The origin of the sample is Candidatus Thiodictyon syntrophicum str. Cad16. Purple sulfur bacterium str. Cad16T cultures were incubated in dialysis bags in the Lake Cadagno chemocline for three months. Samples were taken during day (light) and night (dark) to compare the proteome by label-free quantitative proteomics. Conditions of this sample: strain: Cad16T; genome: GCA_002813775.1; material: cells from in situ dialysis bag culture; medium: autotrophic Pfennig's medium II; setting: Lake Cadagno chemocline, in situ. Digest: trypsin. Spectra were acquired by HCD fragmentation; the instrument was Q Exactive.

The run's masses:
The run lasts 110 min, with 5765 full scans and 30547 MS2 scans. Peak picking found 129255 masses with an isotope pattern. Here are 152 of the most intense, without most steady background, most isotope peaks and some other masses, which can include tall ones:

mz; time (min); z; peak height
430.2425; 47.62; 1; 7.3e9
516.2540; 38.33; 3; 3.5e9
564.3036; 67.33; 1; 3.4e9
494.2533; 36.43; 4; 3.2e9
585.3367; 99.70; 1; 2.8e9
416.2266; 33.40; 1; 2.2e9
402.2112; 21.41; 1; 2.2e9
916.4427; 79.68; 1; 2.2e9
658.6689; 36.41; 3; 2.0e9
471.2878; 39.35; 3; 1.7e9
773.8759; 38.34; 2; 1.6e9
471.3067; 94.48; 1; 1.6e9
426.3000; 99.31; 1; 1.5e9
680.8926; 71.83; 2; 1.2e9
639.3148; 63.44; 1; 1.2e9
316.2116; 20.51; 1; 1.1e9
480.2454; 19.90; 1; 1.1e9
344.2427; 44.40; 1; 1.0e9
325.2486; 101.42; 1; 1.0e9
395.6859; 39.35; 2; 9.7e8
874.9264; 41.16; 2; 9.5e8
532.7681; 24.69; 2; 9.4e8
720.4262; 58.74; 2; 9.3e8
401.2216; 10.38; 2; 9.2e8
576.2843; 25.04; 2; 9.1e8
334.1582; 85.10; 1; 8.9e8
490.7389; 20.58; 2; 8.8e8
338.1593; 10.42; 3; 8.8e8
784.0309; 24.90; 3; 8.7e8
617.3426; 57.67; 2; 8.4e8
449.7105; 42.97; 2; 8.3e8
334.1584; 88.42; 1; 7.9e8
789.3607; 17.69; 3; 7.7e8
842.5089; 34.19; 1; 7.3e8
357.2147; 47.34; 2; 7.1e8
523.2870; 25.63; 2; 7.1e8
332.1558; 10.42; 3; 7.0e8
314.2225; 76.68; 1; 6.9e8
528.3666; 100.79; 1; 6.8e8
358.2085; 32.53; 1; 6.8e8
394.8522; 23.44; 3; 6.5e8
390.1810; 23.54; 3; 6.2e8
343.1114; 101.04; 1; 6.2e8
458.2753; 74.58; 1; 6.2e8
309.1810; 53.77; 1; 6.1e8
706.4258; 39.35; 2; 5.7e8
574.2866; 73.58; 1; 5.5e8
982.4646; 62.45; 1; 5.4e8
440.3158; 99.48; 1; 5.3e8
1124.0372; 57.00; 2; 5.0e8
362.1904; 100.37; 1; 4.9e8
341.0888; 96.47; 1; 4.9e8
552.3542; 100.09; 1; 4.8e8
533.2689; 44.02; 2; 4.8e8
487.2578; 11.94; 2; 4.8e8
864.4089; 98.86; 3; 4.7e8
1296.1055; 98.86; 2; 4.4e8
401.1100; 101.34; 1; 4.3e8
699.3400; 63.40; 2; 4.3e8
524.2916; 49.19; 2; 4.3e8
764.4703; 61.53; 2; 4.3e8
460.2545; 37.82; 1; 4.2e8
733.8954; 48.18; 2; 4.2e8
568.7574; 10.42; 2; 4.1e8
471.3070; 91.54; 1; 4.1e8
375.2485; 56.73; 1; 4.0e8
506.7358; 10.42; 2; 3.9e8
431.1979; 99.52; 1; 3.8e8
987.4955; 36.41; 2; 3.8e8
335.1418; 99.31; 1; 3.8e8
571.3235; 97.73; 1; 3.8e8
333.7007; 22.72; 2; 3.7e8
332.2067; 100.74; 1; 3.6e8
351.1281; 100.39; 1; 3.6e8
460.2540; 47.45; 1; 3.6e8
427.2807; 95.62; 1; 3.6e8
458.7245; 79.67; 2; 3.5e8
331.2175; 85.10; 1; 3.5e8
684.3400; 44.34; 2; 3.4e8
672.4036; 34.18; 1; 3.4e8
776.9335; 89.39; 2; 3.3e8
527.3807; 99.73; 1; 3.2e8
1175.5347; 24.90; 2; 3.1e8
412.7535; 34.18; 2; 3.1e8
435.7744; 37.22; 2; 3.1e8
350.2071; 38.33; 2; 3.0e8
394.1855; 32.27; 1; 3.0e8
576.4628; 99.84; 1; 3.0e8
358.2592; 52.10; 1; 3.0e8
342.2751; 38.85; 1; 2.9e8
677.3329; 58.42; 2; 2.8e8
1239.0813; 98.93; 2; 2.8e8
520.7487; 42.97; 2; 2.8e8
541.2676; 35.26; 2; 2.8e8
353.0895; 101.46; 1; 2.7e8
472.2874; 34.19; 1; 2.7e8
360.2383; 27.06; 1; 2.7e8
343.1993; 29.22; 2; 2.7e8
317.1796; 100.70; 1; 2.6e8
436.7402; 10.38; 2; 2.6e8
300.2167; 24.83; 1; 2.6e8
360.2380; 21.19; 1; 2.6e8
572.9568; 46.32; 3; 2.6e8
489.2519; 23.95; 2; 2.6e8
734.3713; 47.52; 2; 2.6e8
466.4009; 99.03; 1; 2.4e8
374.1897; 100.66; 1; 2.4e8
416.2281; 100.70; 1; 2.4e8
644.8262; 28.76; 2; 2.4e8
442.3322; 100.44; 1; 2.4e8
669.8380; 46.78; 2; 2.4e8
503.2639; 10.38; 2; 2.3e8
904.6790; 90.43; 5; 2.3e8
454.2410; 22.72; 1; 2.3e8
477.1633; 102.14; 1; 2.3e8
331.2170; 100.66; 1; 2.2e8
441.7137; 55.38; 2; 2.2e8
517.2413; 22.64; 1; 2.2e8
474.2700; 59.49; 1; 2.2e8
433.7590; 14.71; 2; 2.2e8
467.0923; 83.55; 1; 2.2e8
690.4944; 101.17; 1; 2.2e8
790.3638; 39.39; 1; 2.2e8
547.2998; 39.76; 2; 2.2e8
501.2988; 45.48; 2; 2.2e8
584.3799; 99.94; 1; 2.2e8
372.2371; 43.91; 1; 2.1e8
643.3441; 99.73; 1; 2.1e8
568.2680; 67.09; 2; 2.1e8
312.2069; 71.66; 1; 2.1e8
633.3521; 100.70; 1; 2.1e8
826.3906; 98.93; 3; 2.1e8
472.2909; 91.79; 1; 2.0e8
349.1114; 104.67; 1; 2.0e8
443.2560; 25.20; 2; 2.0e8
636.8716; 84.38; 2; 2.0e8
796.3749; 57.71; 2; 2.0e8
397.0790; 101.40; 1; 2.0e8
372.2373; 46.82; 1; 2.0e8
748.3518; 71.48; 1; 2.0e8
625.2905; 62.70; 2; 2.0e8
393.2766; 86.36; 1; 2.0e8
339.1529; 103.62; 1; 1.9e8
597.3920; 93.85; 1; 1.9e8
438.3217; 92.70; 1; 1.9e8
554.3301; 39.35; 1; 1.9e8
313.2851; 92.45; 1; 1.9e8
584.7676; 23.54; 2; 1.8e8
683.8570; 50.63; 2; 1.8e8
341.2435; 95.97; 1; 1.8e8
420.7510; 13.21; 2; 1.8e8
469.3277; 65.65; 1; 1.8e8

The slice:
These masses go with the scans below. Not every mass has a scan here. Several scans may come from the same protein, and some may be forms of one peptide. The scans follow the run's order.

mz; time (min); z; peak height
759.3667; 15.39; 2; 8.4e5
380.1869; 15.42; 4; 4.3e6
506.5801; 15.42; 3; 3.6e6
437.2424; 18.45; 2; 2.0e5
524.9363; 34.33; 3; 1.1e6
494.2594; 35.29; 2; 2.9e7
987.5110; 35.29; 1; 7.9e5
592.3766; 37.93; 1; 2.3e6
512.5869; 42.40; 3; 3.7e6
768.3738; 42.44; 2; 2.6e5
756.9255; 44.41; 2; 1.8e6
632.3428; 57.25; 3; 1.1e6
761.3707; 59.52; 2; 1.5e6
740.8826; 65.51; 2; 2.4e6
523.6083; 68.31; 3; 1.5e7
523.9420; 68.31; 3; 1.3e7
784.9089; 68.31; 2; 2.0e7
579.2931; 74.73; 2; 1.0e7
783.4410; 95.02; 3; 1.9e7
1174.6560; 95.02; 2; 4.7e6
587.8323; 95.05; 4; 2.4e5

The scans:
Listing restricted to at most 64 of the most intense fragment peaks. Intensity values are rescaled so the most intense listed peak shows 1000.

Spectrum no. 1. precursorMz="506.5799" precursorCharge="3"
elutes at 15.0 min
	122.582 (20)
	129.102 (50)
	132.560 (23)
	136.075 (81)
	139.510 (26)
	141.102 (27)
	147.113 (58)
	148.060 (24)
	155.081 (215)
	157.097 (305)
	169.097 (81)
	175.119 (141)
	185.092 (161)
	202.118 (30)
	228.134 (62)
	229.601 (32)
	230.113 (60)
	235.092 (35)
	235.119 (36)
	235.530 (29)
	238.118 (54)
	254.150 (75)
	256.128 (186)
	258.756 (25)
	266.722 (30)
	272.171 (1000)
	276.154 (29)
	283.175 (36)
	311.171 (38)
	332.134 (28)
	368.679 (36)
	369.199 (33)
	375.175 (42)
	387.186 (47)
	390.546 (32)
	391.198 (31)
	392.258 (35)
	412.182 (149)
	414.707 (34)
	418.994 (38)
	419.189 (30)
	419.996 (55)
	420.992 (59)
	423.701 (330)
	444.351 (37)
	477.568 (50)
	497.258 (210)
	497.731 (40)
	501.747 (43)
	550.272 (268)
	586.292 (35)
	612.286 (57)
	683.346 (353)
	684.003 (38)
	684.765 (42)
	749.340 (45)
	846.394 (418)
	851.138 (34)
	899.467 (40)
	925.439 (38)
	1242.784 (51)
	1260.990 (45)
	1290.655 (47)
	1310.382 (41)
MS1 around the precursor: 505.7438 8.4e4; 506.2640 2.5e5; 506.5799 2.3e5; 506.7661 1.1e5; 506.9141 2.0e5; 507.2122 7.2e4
Top hit: SPAYPGVPHDQGHR
How sure: very strong
Protein: Reaction center protein M chain (THSYN_31130, A0A2K8UIS0, Candidatus Thiodictyon)
Fragment ions:
846.39 → y7
423.70 → y7++
157.10 → a2
550.27 → y10++
155.08 → int. PG
497.26 → y4
256.13 → b3
185.09 → b2
175.12 → y1
169.10 → int. PA
136.08 → Imm-Y
254.15 → int. PGV
228.13 → a3
612.29 → y5
238.12 → b3-H2O
477.57 → y13+++
749.34 → y6
501.75 → y9++
375.18 → y6++
235.12 → int. PH
369.20 → y3
391.20 → a4
419.19 → b4
141.10 → int. PA-CO

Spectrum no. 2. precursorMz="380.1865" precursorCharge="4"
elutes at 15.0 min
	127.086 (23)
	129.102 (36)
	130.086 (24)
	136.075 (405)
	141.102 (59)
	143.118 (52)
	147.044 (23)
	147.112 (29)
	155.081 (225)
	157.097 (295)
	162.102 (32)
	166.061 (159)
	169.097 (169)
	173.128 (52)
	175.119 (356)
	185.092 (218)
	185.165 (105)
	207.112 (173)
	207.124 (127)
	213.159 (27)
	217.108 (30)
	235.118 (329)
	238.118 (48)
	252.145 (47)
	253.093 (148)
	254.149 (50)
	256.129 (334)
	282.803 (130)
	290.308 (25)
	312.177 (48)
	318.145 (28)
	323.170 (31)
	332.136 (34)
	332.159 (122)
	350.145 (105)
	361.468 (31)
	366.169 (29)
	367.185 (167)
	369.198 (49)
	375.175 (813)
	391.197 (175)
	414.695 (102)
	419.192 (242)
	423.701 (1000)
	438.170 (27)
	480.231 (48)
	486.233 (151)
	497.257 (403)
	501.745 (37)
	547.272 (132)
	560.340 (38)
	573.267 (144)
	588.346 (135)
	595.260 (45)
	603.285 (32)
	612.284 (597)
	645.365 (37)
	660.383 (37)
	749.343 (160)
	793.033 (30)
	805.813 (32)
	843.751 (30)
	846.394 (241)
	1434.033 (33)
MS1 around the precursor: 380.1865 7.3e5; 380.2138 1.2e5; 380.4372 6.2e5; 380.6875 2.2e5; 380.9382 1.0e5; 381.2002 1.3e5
Same neutral mass as scan 1, in a different charge state and at about the same time. Shared peaks include scan 1's y3, y4, y5, y6, y6++, y7, y7++ and y9++.
Top hit: SPAYPGVPHDQGHR
How sure: very strong
Protein: Reaction center protein M chain (THSYN_31130, A0A2K8UIS0, Candidatus Thiodictyon)
Fragment ions:
423.70 → y7++
375.18 → y6++
612.28 → y5
136.08 → Imm-Y
497.26 → y4
175.12 → y1
256.13 → b3
235.12 → int. PH
157.10 → a2
419.19 → b4
846.39 → y7
155.08 → int. PG
185.09 → b2
391.20 → a4
169.10 → int. PA
367.19 → y10+++
749.34 → y6
486.23 → int. PAYPG
253.09 → int. HD
573.27 → b6
282.80 → y7+++
207.12 → int. PH-CO
332.16 → int. PAY
350.15 → int. PHD
414.70 → y7-H2O++
141.10 → int. PA-CO
254.15 → int. PGV
369.20 → y3
238.12 → b3-H2O
312.18 → y2
480.23 → y4-NH3
595.26 → y5-NH3
501.75 → y9++
603.29 → int. PGVPHD
366.17 → y6-H2O++
318.15 → int. YPG
438.17 → int. HDQG
127.09 → int. PG-CO

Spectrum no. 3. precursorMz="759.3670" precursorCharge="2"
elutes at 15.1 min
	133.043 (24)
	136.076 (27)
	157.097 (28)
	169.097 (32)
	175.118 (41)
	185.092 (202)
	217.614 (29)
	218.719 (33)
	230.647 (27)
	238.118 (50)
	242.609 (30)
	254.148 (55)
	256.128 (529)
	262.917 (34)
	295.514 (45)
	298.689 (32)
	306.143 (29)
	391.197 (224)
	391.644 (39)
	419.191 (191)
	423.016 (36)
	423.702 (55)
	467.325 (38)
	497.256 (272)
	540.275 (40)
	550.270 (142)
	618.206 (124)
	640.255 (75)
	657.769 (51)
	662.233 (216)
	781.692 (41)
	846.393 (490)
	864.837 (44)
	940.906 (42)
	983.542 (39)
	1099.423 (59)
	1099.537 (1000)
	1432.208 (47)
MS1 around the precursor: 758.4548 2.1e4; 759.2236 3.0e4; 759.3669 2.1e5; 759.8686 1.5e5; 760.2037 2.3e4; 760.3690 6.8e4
The same neutral mass as scan 1, in a different charge state and at about the same time. The peaks in common include scan 1's b2, b3, b4, y1, y4, y7, y7++ and y10++.
Top hit: SPAYPGVPHDQGHR
How sure: strong
Protein: Reaction center protein M chain (THSYN_31130, A0A2K8UIS0, Candidatus Thiodictyon)
Fragment ions:
1099.54 → y10
256.13 → b3
846.39 → y7
497.26 → y4
391.20 → a4
185.09 → b2
419.19 → b4
550.27 → y10++
254.15 → int. PGV
423.70 → y7++
238.12 → b3-H2O
175.12 → y1
169.10 → int. PA
157.10 → a2
136.08 → Imm-Y

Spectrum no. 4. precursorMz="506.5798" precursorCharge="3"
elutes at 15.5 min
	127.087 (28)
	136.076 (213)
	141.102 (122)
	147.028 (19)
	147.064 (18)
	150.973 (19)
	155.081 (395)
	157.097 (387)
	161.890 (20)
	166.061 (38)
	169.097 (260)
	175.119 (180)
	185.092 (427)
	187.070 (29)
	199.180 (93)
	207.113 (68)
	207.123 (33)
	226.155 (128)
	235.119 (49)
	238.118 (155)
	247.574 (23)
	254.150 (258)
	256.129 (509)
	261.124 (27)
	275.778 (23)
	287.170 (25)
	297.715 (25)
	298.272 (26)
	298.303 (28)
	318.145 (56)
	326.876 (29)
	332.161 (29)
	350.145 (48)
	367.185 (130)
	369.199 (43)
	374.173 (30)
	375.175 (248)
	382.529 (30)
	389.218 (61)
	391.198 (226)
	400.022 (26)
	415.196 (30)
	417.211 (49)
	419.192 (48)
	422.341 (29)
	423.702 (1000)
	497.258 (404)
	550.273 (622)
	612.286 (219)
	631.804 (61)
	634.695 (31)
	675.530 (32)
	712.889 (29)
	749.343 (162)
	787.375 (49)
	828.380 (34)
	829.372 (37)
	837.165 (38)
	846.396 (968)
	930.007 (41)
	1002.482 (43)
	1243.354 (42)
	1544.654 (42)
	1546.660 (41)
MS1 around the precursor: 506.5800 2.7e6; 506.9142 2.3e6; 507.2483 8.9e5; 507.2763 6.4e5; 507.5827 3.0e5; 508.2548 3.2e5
The same precursor as scan 1. Shared peaks include scan 1's y3, y4, y5, y6, y6++, y7, y7++ and y10++.
Top hit: SPAYPGVPHDQGHR
How sure: very strong
Protein: Reaction center protein M chain (THSYN_31130, A0A2K8UIS0, Candidatus Thiodictyon)
Fragment ions:
423.70 → y7++
846.40 → y7
550.27 → y10++
256.13 → b3
185.09 → b2
497.26 → y4
155.08 → int. PG
157.10 → a2
169.10 → int. PA
254.15 → int. PGV
375.18 → y6++
391.20 → a4
612.29 → y5
136.08 → Imm-Y
175.12 → y1
749.34 → y6
238.12 → b3-H2O
141.10 → int. PA-CO
631.80 → y11++
318.15 → int. YPG
235.12 → int. PH
417.21 → int. YPGV
419.19 → b4
350.15 → int. PHD
1002.48 → y9
369.20 → y3
829.37 → y7-NH3
828.38 → y7-H2O
207.12 → int. PH-CO
332.16 → int. PAY
127.09 → int. PG-CO
261.12 → int. YP

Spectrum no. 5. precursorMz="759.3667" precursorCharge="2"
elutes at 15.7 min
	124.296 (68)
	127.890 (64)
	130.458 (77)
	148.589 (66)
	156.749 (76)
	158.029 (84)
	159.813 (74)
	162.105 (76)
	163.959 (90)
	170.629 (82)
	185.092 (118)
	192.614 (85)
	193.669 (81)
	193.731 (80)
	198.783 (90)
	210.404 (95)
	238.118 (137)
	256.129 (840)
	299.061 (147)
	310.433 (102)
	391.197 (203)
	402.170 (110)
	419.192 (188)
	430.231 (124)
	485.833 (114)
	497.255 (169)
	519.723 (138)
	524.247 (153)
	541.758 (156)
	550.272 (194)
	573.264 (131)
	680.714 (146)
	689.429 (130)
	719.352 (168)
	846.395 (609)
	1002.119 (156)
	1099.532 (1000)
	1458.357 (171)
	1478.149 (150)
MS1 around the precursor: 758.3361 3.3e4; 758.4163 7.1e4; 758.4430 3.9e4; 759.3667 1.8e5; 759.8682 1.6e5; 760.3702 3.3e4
Same precursor as scan 3. The peaks in common include scan 3's b2, b3, b4, y4, y7, y10 and y10++.
Top hit: SPAYPGVPHDQGHR
How sure: strong
Protein: Reaction center protein M chain (THSYN_31130, A0A2K8UIS0, Candidatus Thiodictyon)
Fragment ions:
1099.53 → y10
256.13 → b3
846.40 → y7
391.20 → a4
550.27 → y10++
419.19 → b4
497.26 → y4
541.76 → y10-NH3++
238.12 → b3-H2O
573.26 → b6
185.09 → b2

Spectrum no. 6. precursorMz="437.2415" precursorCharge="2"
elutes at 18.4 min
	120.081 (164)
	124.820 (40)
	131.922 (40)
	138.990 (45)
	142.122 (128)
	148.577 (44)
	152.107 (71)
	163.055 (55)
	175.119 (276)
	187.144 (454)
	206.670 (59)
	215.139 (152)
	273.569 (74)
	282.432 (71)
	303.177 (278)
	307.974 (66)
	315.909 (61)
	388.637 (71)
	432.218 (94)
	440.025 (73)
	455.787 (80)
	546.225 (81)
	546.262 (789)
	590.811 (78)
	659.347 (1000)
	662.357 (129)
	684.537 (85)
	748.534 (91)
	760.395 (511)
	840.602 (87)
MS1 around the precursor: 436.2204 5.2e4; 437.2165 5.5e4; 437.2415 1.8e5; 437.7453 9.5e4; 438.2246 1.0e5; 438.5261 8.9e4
Top hit: LTINEQR
How sure: very strong
Protein: DUF29 domain-containing protein (THSYN_26275, A0A2K8UHG4, Candidatus Thiodictyon)
Fragment ions:
659.35 → y5
546.26 → y4
760.40 → y6
187.14 → a2
303.18 → y2
175.12 → y1
215.14 → b2
432.22 → y3

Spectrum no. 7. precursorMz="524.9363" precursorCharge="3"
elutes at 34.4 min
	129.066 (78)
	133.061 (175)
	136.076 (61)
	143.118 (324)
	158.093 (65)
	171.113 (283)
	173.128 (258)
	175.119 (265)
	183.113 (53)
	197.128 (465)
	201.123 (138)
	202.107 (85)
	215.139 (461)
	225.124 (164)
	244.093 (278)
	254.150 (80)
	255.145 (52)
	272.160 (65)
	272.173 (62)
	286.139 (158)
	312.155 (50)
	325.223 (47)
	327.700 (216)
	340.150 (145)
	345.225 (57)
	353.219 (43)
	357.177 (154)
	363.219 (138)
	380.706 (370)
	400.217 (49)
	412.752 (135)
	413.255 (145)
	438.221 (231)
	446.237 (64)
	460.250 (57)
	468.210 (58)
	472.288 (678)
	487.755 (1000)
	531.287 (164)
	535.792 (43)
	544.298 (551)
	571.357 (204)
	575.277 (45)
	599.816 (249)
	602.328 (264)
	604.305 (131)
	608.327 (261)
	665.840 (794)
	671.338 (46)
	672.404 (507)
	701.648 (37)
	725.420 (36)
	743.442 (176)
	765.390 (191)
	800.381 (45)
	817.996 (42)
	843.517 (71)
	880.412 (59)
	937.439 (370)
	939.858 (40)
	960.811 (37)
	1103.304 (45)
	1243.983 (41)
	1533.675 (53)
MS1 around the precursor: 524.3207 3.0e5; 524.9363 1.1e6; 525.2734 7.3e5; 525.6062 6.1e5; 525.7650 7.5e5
Top hit: EIDQIVDRGTAAER
How sure: very strong
Protein: Reaction center protein M chain (THSYN_31130, A0A2K8UIS0, Candidatus Thiodictyon)
Fragment ions:
487.76 → y9++
665.84 → y12++
544.30 → y10++
215.14 → a2
380.71 → y7++
244.09 → int. DQ
175.12 → y1
608.33 → y11++
438.22 → y8++
225.12 → b2-H2O
357.18 → int. IDQ
340.15 → b3-H2O
604.31 → y6
158.09 → y1-NH3
446.24 → y4
468.21 → b4-H2O
Probably mixed in: IGDYAADVAR (2+, m/z 525.76): b2 171.11, b3 286.14, y3 345.23, y4 460.25, y5 531.29, y6 602.33, y7 765.39, y8 880.41, y9 937.44

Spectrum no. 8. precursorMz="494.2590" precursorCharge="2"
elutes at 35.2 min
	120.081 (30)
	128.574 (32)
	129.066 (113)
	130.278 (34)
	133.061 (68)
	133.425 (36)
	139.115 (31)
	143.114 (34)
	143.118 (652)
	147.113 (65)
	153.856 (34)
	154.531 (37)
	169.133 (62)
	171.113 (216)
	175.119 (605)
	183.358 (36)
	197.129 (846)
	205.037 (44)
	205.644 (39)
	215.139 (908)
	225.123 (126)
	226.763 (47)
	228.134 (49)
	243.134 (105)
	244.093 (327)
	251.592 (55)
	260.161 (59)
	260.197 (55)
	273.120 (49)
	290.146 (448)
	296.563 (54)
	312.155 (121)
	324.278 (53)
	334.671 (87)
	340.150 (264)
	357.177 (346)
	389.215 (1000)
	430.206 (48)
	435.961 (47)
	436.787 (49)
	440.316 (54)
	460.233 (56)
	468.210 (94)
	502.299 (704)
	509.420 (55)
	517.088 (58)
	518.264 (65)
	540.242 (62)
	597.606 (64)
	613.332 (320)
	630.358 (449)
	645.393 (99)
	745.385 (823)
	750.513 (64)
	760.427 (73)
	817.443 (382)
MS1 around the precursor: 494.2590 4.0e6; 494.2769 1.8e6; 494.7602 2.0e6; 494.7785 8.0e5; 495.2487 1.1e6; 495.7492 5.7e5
Top hit: EIDQIVDR
How sure: very strong
Protein: Reaction center protein M chain (THSYN_31130, A0A2K8UIS0, Candidatus Thiodictyon)
Fragment ions:
389.22 → y3
215.14 → a2
745.39 → y6
502.30 → y4
175.12 → y1
630.36 → y5
290.15 → y2
357.18 → int. IDQ
244.09 → int. DQ
613.33 → y5-NH3
340.15 → b3-H2O
225.12 → b2-H2O
243.13 → b2
468.21 → b4-H2O
273.12 → y2-NH3

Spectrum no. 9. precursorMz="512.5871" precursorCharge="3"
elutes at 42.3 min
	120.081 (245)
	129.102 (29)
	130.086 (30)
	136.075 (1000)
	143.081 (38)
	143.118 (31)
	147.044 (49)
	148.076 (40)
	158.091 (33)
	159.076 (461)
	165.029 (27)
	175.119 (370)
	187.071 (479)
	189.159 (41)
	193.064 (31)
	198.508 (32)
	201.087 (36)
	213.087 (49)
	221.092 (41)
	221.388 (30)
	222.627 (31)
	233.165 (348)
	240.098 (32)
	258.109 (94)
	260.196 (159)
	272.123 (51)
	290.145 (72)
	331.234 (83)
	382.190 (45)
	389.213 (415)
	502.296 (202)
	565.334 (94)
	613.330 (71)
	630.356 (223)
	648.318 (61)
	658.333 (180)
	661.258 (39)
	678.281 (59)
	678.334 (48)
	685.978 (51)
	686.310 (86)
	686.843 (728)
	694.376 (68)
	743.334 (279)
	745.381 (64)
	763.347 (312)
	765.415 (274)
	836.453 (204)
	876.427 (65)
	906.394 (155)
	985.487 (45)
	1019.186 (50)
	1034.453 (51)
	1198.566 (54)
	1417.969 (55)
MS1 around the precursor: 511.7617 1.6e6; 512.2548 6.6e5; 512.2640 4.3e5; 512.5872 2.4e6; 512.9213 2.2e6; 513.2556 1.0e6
Against scan 8, the neutral mass is about 548.24 Da heavier. Shared peaks include scan 8's y1, y2, y3, y4, y5 and y6.
Top hit: YGGDREIDQIVDR
How sure: very strong
Protein: Reaction center protein M chain (THSYN_31130, A0A2K8UIS0, Candidatus Thiodictyon)
Fragment ions:
136.08 → Imm-Y
686.84 → y12++
389.21 → y3
175.12 → y1
630.36 → y5
502.30 → y4
658.33 → y11++
906.39 → b8
290.15 → y2
613.33 → y5-NH3
745.38 → y6
678.28 → b6
1034.45 → b9
678.33 → y12-NH3++
221.09 → b2
661.26 → b6-NH3
158.09 → y1-NH3

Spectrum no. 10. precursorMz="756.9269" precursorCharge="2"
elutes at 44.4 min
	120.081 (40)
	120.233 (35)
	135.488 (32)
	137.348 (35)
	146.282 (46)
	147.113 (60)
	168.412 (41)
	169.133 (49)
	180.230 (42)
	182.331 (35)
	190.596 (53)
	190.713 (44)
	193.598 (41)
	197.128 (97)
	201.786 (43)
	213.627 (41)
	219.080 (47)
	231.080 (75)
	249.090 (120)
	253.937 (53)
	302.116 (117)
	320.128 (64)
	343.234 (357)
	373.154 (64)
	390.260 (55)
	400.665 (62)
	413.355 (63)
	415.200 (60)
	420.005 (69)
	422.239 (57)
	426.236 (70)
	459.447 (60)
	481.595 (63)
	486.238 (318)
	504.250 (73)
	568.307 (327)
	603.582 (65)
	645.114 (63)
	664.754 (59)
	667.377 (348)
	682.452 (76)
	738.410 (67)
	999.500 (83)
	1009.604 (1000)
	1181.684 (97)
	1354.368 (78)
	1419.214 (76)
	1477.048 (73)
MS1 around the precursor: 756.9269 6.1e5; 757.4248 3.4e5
Top hit: LAM[Oxidation]TAPVTQAAVPVK
How sure: strong
Protein: Heme-binding protein (THSYN_13475, A0A2K8UGT9, Candidatus Thiodictyon)
Fragment ions:
1009.60 → y10
343.23 → y3
568.31 → int. PVTQAA
486.24 → b5-H2O
302.12 → int. AM[Oxidation]T-H2O
1181.68 → y12
504.25 → b5
426.24 → int. PVTQ
320.13 → int. AM[Oxidation]T
147.11 → y1
415.20 → b4-H2O

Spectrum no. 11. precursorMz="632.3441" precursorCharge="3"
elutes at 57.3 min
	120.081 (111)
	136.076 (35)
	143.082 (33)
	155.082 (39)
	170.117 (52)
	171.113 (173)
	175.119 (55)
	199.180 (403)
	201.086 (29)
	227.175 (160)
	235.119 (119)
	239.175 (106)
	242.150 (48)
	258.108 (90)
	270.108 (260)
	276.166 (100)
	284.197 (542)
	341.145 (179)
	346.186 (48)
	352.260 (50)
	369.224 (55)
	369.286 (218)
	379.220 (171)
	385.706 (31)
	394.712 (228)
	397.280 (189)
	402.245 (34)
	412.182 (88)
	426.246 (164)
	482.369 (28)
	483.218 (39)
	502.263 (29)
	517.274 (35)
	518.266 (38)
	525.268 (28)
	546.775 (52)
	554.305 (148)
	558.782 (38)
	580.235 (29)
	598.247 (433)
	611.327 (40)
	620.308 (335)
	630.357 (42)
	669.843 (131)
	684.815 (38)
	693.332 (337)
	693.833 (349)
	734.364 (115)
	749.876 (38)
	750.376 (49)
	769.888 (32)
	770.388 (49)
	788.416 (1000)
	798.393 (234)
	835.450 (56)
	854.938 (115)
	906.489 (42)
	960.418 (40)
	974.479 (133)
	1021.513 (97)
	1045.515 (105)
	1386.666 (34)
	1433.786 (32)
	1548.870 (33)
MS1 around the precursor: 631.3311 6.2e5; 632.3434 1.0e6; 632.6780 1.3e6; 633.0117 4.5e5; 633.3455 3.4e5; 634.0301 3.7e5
Top hit: LIGLLPGDAAADPHQGPPR
How sure: very strong
Protein: Uncharacterized protein (THSYN_12900, A0A2K8U9P8, Candidatus Thiodictyon)
Fragment ions:
788.42 → y7
284.20 → b3
199.18 → a2
693.83 → y14++ 13C
693.33 → y14++
270.11 → int. PGD
394.71 → y7++
369.29 → a4
397.28 → b4
341.15 → int. PGDA
171.11 → int. IG
426.25 → y4
227.18 → b2
554.31 → y5
974.48 → y9
235.12 → int. PH
1045.52 → y10
258.11 → int. DAA
412.18 → int. PGDAA
175.12 → y1
369.22 → y3
750.38 → y15++ 13C
346.19 → y6++
155.08 → int. PG
483.22 → int. PGDAAA
749.88 → y15++
558.78 → y11++
684.82 → y14-NH3++
Probably mixed in: AAVDAGFIDQVR (2+, m/z 631.33): b2 143.08, b3 242.15, y3 402.25, y4 517.27, y5 630.36

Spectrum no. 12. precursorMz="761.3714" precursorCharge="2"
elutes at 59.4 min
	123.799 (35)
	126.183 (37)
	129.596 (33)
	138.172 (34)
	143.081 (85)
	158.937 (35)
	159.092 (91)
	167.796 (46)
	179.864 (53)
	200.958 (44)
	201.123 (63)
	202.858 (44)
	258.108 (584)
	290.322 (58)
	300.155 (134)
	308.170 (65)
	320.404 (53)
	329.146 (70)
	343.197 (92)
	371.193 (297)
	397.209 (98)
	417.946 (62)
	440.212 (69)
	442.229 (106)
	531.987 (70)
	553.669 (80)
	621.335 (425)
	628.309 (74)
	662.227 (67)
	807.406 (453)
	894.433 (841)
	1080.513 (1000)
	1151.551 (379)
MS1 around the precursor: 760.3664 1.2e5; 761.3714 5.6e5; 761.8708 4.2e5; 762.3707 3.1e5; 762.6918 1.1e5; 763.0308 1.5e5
Top hit: AADLAWSGEPVYSR
How sure: very strong
Protein: Heme-binding protein (THSYN_13475, A0A2K8UGT9, Candidatus Thiodictyon)
Fragment ions:
1080.51 → y9
894.43 → y8
258.11 → b3
807.41 → y7
621.34 → y5
1151.55 → y10
371.19 → b4
300.16 → int. ADL
442.23 → b5
343.20 → a4
159.09 → Imm-W
143.08 → b2
628.31 → b6

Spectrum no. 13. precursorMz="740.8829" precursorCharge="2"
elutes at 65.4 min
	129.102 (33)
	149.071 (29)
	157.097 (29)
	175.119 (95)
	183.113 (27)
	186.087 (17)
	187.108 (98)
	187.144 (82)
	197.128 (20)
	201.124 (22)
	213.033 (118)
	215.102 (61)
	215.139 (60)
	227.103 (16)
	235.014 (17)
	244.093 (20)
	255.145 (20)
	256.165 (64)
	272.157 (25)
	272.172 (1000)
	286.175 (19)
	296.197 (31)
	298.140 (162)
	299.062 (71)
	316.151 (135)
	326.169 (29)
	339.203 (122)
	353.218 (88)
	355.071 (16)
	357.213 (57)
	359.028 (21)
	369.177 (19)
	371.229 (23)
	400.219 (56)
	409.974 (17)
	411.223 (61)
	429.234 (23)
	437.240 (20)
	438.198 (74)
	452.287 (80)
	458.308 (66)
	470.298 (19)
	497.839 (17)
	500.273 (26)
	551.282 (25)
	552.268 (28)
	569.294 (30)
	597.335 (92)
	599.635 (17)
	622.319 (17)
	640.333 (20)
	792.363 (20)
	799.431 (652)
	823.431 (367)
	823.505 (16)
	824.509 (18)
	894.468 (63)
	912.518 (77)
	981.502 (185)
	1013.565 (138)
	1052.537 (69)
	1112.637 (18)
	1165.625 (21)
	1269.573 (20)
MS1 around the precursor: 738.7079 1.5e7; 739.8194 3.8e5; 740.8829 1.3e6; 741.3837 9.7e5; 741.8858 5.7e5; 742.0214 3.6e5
Top hit: DVTLASAPEPLDPR
How sure: very strong
Protein: Heme-binding protein (THSYN_13475, A0A2K8UGT9, Candidatus Thiodictyon)
Fragment ions:
272.17 → y2
823.43 → y7
298.14 → b3-H2O
316.15 → b3
187.11 → a2
175.12 → y1
597.34 → y5
187.14 → int. TL-CO
1052.54 → y10
894.47 → y8
215.10 → b2
411.22 → b4-H2O
215.14 → int. TL
569.29 → b6-H2O
326.17 → int. PLD
552.27 → int. PEPLD
183.11 → int. VT-H2O
500.27 → b5
429.23 → b4
201.12 → int. VT
1165.63 → y11
640.33 → b7-H2O
255.15 → y2-NH3
437.24 → int. PEPL
197.13 → int. TL-H2O
286.18 → int. TLA
227.10 → int. PE

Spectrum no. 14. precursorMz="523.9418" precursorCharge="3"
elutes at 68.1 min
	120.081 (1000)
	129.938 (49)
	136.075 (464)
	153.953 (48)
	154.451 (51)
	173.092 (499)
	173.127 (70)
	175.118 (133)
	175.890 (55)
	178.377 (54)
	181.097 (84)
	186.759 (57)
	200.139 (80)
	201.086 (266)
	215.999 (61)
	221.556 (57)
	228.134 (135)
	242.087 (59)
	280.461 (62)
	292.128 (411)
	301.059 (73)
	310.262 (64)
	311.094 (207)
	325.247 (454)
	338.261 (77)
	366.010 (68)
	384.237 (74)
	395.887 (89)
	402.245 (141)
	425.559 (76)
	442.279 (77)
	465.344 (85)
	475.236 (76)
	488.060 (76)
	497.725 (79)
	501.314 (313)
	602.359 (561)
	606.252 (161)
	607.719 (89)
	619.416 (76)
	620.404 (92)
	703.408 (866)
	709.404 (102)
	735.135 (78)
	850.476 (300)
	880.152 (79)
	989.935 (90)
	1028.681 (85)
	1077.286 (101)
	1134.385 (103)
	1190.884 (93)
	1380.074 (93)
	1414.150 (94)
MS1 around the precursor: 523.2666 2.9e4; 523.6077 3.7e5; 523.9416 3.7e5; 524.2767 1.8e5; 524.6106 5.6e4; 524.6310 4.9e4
Top hit: AEYQNIFTTVQVR selected as M+1
How sure: very strong
Protein: Reaction center protein M chain (THSYN_31130, A0A2K8UIS0, Candidatus Thiodictyon)
Fragment ions:
120.08 → Imm-F
703.41 → y6
602.36 → y5
173.09 → a2
136.08 → Imm-Y
292.13 → int. YQ
501.31 → y4
850.48 → y7
201.09 → b2
606.25 → b5
402.25 → y3
228.13 → int. NI
175.12 → y1
200.14 → int. NI-CO
384.24 → y3-H2O

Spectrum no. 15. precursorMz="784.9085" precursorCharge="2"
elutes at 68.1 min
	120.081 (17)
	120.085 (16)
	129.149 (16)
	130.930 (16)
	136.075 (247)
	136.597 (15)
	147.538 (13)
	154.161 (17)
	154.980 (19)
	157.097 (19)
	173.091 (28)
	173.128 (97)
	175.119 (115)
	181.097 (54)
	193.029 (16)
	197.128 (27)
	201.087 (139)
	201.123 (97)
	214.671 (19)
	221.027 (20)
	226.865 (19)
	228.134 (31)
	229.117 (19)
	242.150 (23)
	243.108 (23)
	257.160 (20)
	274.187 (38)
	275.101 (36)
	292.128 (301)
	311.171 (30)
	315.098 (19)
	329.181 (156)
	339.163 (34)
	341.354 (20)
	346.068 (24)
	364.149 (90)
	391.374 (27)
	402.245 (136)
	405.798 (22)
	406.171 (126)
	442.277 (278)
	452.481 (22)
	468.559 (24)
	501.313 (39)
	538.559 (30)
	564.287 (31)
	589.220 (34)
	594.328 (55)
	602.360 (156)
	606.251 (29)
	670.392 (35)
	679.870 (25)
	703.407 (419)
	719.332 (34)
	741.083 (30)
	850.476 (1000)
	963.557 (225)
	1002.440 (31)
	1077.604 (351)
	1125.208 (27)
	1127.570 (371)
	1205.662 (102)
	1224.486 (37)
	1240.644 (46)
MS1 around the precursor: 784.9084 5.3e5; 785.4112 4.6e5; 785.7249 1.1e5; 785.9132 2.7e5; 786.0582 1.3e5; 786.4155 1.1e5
Top hit: AEYQNIFTTVQVR
How sure: very strong
Protein: Reaction center protein M chain (THSYN_31130, A0A2K8UIS0, Candidatus Thiodictyon)
Fragment ions:
850.48 → y7
703.41 → y6
1077.60 → y9
292.13 → int. YQ
136.08 → Imm-Y
963.56 → y8
329.18 → int. TVQ
602.36 → y5
201.09 → b2
402.25 → y3
406.17 → int. YQN
175.12 → y1
1205.66 → y10
173.13 → int. TV-CO
201.12 → int. TV
364.15 → b3
594.33 → y10-H2O++
501.31 → y4
274.19 → y2
589.22 → b5-NH3
719.33 → b6
228.13 → int. NI
311.17 → int. TVQ-H2O
606.25 → b5
173.09 → a2
243.11 → int. QN
257.16 → y2-NH3
120.08 → Imm-F

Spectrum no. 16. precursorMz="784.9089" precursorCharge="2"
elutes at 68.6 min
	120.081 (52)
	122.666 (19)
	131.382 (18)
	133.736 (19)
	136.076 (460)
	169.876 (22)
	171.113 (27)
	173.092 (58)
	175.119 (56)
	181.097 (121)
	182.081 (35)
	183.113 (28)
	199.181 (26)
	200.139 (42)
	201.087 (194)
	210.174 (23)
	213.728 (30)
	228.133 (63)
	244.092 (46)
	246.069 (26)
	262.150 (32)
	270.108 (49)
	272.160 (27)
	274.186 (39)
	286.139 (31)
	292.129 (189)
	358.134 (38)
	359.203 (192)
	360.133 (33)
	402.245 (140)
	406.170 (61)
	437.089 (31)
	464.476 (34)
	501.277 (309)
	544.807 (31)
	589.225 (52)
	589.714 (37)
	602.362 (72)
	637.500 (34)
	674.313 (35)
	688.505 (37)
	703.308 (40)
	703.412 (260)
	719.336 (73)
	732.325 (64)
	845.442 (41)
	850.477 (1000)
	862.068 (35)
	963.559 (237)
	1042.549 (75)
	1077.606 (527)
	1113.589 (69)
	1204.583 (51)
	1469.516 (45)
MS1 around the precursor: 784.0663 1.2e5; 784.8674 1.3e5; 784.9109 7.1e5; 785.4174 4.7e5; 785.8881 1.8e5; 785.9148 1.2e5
Same precursor as scan 15. The peaks in common include that scan's y1, y2, y3, y5, y6, y7, y8 and y9.
Top hit: AEYQNIFTTVQVR
How sure: very strong
Protein: Reaction center protein M chain (THSYN_31130, A0A2K8UIS0, Candidatus Thiodictyon)
Fragment ions:
850.48 → y7
1077.61 → y9
136.08 → Imm-Y
703.41 → y6
963.56 → y8
201.09 → b2
292.13 → int. YQ
402.25 → y3
719.34 → b6
602.36 → y5
228.13 → int. NI
406.17 → int. YQN
173.09 → a2
175.12 → y1
120.08 → Imm-F
589.23 → b5-NH3
200.14 → int. NI-CO
274.19 → y2

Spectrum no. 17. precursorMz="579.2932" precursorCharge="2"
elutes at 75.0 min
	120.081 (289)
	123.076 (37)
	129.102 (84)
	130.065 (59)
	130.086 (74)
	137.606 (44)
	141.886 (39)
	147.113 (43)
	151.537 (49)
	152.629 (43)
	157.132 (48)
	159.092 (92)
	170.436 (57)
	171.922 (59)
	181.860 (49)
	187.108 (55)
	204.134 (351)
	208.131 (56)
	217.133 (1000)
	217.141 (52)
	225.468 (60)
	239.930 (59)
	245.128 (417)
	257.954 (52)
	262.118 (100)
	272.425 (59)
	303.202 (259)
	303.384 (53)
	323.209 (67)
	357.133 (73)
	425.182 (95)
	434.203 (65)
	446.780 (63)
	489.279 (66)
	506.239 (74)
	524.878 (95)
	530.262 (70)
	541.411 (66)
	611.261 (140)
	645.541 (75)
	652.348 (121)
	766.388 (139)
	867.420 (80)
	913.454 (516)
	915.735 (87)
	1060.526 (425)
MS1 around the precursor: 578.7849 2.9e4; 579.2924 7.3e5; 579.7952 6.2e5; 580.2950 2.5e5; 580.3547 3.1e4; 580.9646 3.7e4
Top hit: PFFNYWVGK
How sure: very strong
Protein: Reaction center protein M chain (THSYN_31130, A0A2K8UIS0, Candidatus Thiodictyon)
Fragment ions:
217.13 → a2
913.45 → y7
1060.53 → y8
245.13 → b2
204.13 → y2
120.08 → Imm-F
303.20 → y3
611.26 → int. FNYW
766.39 → y6
652.35 → y5
262.12 → int. FN
425.18 → int. FNY
159.09 → Imm-W
129.10 → y1-H2O
506.24 → b4
130.09 → y1-NH3
489.28 → y4
187.11 → y2-NH3
147.11 → y1

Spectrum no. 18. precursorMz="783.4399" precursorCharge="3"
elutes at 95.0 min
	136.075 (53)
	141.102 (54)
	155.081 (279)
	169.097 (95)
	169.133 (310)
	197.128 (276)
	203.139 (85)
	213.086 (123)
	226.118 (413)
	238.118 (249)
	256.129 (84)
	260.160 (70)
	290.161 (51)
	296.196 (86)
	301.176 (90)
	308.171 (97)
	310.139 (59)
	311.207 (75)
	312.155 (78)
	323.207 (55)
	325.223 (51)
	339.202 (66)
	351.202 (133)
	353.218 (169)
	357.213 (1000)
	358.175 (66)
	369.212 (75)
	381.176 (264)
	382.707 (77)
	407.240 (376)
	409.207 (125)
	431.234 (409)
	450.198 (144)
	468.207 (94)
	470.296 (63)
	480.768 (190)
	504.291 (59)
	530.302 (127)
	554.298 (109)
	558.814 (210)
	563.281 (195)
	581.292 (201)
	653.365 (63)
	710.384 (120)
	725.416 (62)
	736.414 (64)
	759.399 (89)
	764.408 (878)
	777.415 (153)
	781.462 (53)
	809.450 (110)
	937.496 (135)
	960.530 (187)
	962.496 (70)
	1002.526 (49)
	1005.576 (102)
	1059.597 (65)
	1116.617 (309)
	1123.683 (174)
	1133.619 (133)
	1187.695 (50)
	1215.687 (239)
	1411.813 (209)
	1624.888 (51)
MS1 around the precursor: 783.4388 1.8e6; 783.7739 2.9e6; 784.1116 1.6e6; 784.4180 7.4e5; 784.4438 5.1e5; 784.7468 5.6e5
Top hit: HGLVPPYPVVGVPVPDPASLPGAL
How sure: very strong
Protein: Reaction center protein M chain (THSYN_31130, A0A2K8UIS0, Candidatus Thiodictyon)
Fragment ions:
357.21 → y4
764.41 → b7
226.12 → int. PGA
431.23 → b8++
407.24 → b4
169.13 → int. VP-CO
1116.62 → b11
155.08 → int. PG
197.13 → int. VP
381.18 → int. PDPA
238.12 → int. PAS-H2O
1215.69 → b12
558.81 → b11++
1411.81 → b14
581.29 → int. PDPASL
480.77 → b9++
960.53 → b9
353.22 → int. PVVG
937.50 → y10
1133.62 → y12
530.30 → b10++
409.21 → int. PVPD
213.09 → int. PD
554.30 → int. PPYPV
308.17 → b3
169.10 → int. PA
468.21 → int. PDPAS
301.18 → b6++
296.20 → int. PVV
203.14 → y2
256.13 → int. PAS
312.16 → int. VPD
382.71 → b7++
369.21 → int. PASL
260.16 → y3
339.20 → y4-H2O
358.18 → int. PPY
1059.60 → b10
736.41 → a7
470.30 → y5
653.37 → int. PPYPVV
725.42 → y8
504.29 → b5
310.14 → int. PDP
141.10 → int. PA-CO
136.08 → Imm-Y
290.16 → b3-H2O
1187.70 → a12

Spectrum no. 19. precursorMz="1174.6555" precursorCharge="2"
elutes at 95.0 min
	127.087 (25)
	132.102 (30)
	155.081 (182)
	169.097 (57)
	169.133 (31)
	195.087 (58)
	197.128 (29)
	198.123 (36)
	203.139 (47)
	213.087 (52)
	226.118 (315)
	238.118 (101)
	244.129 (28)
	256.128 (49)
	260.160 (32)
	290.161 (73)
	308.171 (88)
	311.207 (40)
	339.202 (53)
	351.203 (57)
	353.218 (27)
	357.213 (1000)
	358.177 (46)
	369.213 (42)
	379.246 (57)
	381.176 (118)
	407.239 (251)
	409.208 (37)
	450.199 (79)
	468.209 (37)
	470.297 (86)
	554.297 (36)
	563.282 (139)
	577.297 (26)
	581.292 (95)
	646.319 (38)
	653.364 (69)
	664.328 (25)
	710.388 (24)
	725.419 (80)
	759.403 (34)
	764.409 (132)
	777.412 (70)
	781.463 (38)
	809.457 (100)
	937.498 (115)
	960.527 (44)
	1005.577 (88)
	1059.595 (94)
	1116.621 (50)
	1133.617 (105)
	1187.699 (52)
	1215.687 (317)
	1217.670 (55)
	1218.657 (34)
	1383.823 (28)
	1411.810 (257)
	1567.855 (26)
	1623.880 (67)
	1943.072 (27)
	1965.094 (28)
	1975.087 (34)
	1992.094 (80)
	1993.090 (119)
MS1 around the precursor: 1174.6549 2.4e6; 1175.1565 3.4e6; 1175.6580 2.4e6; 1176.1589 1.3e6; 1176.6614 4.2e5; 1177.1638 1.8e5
Same neutral mass as scan 18, in a different charge state and at about the same time. Recurring here: scan 18's b14, y2, y3, y4, y5, y8, y10 and y12.
Top hit: HGLVPPYPVVGVPVPDPASLPGAL
How sure: very strong
Protein: Reaction center protein M chain (THSYN_31130, A0A2K8UIS0, Candidatus Thiodictyon)
Fragment ions:
357.21 → y4
1215.69 → b12
226.12 → int. PGA
1411.81 → b14
407.24 → b4
155.08 → int. PG
764.41 → b7
1993.09 → b20 13C
381.18 → int. PDPA
937.50 → y10
1133.62 → y12
238.12 → int. PAS-H2O
581.29 → int. PDPASL
1059.60 → b10
308.17 → b3
470.30 → y5
1992.09 → b20
725.42 → y8
290.16 → b3-H2O
653.36 → int. PPYPVV
1623.88 → b16
195.09 → b2
379.25 → a4
169.10 → int. PA
339.20 → y4-H2O
1187.70 → a12
213.09 → int. PD
1116.62 → b11
256.13 → int. PAS
203.14 → y2
358.18 → int. PPY
960.53 → b9
369.21 → int. PASL
409.21 → int. PVPD
468.21 → int. PDPAS
554.30 → int. PPYPV
260.16 → y3
169.13 → int. VP-CO
132.10 → y1
197.13 → int. VP
353.22 → int. PVVG
577.30 → int. PVPDPA
127.09 → int. PG-CO

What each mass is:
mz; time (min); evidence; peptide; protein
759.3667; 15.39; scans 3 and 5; SPAYPGVPHDQGHR; Reaction center protein M chain (A0A2K8UIS0)
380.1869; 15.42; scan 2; SPAYPGVPHDQGHR; Reaction center protein M chain (A0A2K8UIS0)
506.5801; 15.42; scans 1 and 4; SPAYPGVPHDQGHR; Reaction center protein M chain (A0A2K8UIS0)
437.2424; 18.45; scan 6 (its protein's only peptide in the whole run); LTINEQR; DUF29 domain-containing protein (A0A2K8UHG4) (rests on one peptide)
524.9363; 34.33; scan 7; EIDQIVDRGTAAER; Reaction center protein M chain (A0A2K8UIS0)
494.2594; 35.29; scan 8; EIDQIVDR; Reaction center protein M chain (A0A2K8UIS0)
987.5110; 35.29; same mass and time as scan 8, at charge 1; EIDQIVDR; Reaction center protein M chain (A0A2K8UIS0)
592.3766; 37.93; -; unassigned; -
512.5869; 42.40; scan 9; YGGDREIDQIVDR; Reaction center protein M chain (A0A2K8UIS0)
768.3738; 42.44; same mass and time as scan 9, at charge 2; YGGDREIDQIVDR; Reaction center protein M chain (A0A2K8UIS0)
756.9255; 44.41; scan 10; LAM[Oxidation]TAPVTQAAVPVK; Heme-binding protein (A0A2K8UGT9)
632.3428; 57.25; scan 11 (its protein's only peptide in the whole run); LIGLLPGDAAADPHQGPPR; Uncharacterized protein (A0A2K8U9P8) (rests on one peptide)
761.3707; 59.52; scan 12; AADLAWSGEPVYSR; Heme-binding protein (A0A2K8UGT9)
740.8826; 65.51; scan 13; DVTLASAPEPLDPR; Heme-binding protein (A0A2K8UGT9)
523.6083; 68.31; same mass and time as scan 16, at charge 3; AEYQNIFTTVQVR; Reaction center protein M chain (A0A2K8UIS0)
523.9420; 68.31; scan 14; AEYQNIFTTVQVR selected as M+1; Reaction center protein M chain (A0A2K8UIS0)
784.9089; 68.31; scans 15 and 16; AEYQNIFTTVQVR; Reaction center protein M chain (A0A2K8UIS0)
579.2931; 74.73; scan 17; PFFNYWVGK; Reaction center protein M chain (A0A2K8UIS0)
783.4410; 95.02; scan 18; HGLVPPYPVVGVPVPDPASLPGAL; Reaction center protein M chain (A0A2K8UIS0)
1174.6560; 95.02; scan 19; HGLVPPYPVVGVPVPDPASLPGAL; Reaction center protein M chain (A0A2K8UIS0)
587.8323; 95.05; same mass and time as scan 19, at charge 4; HGLVPPYPVVGVPVPDPASLPGAL; Reaction center protein M chain (A0A2K8UIS0)

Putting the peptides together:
- Scans 1, 2, 3, 4, 5, 7, 8, 9, 14, 15, 16, 17, 18 and 19: 7 peptides of Reaction center protein M chain (THSYN_31130, A0A2K8UIS0, Candidatus Thiodictyon). These scans cover residues 2-28, 34-42, 229-247 and 301-324 of its 324 residues.
- Scans 10, 12 and 13: 3 peptides of Heme-binding protein (THSYN_13475, A0A2K8UGT9, Candidatus Thiodictyon). These scans cover residues 64-78, 103-116 and 154-167 of its 190 residues.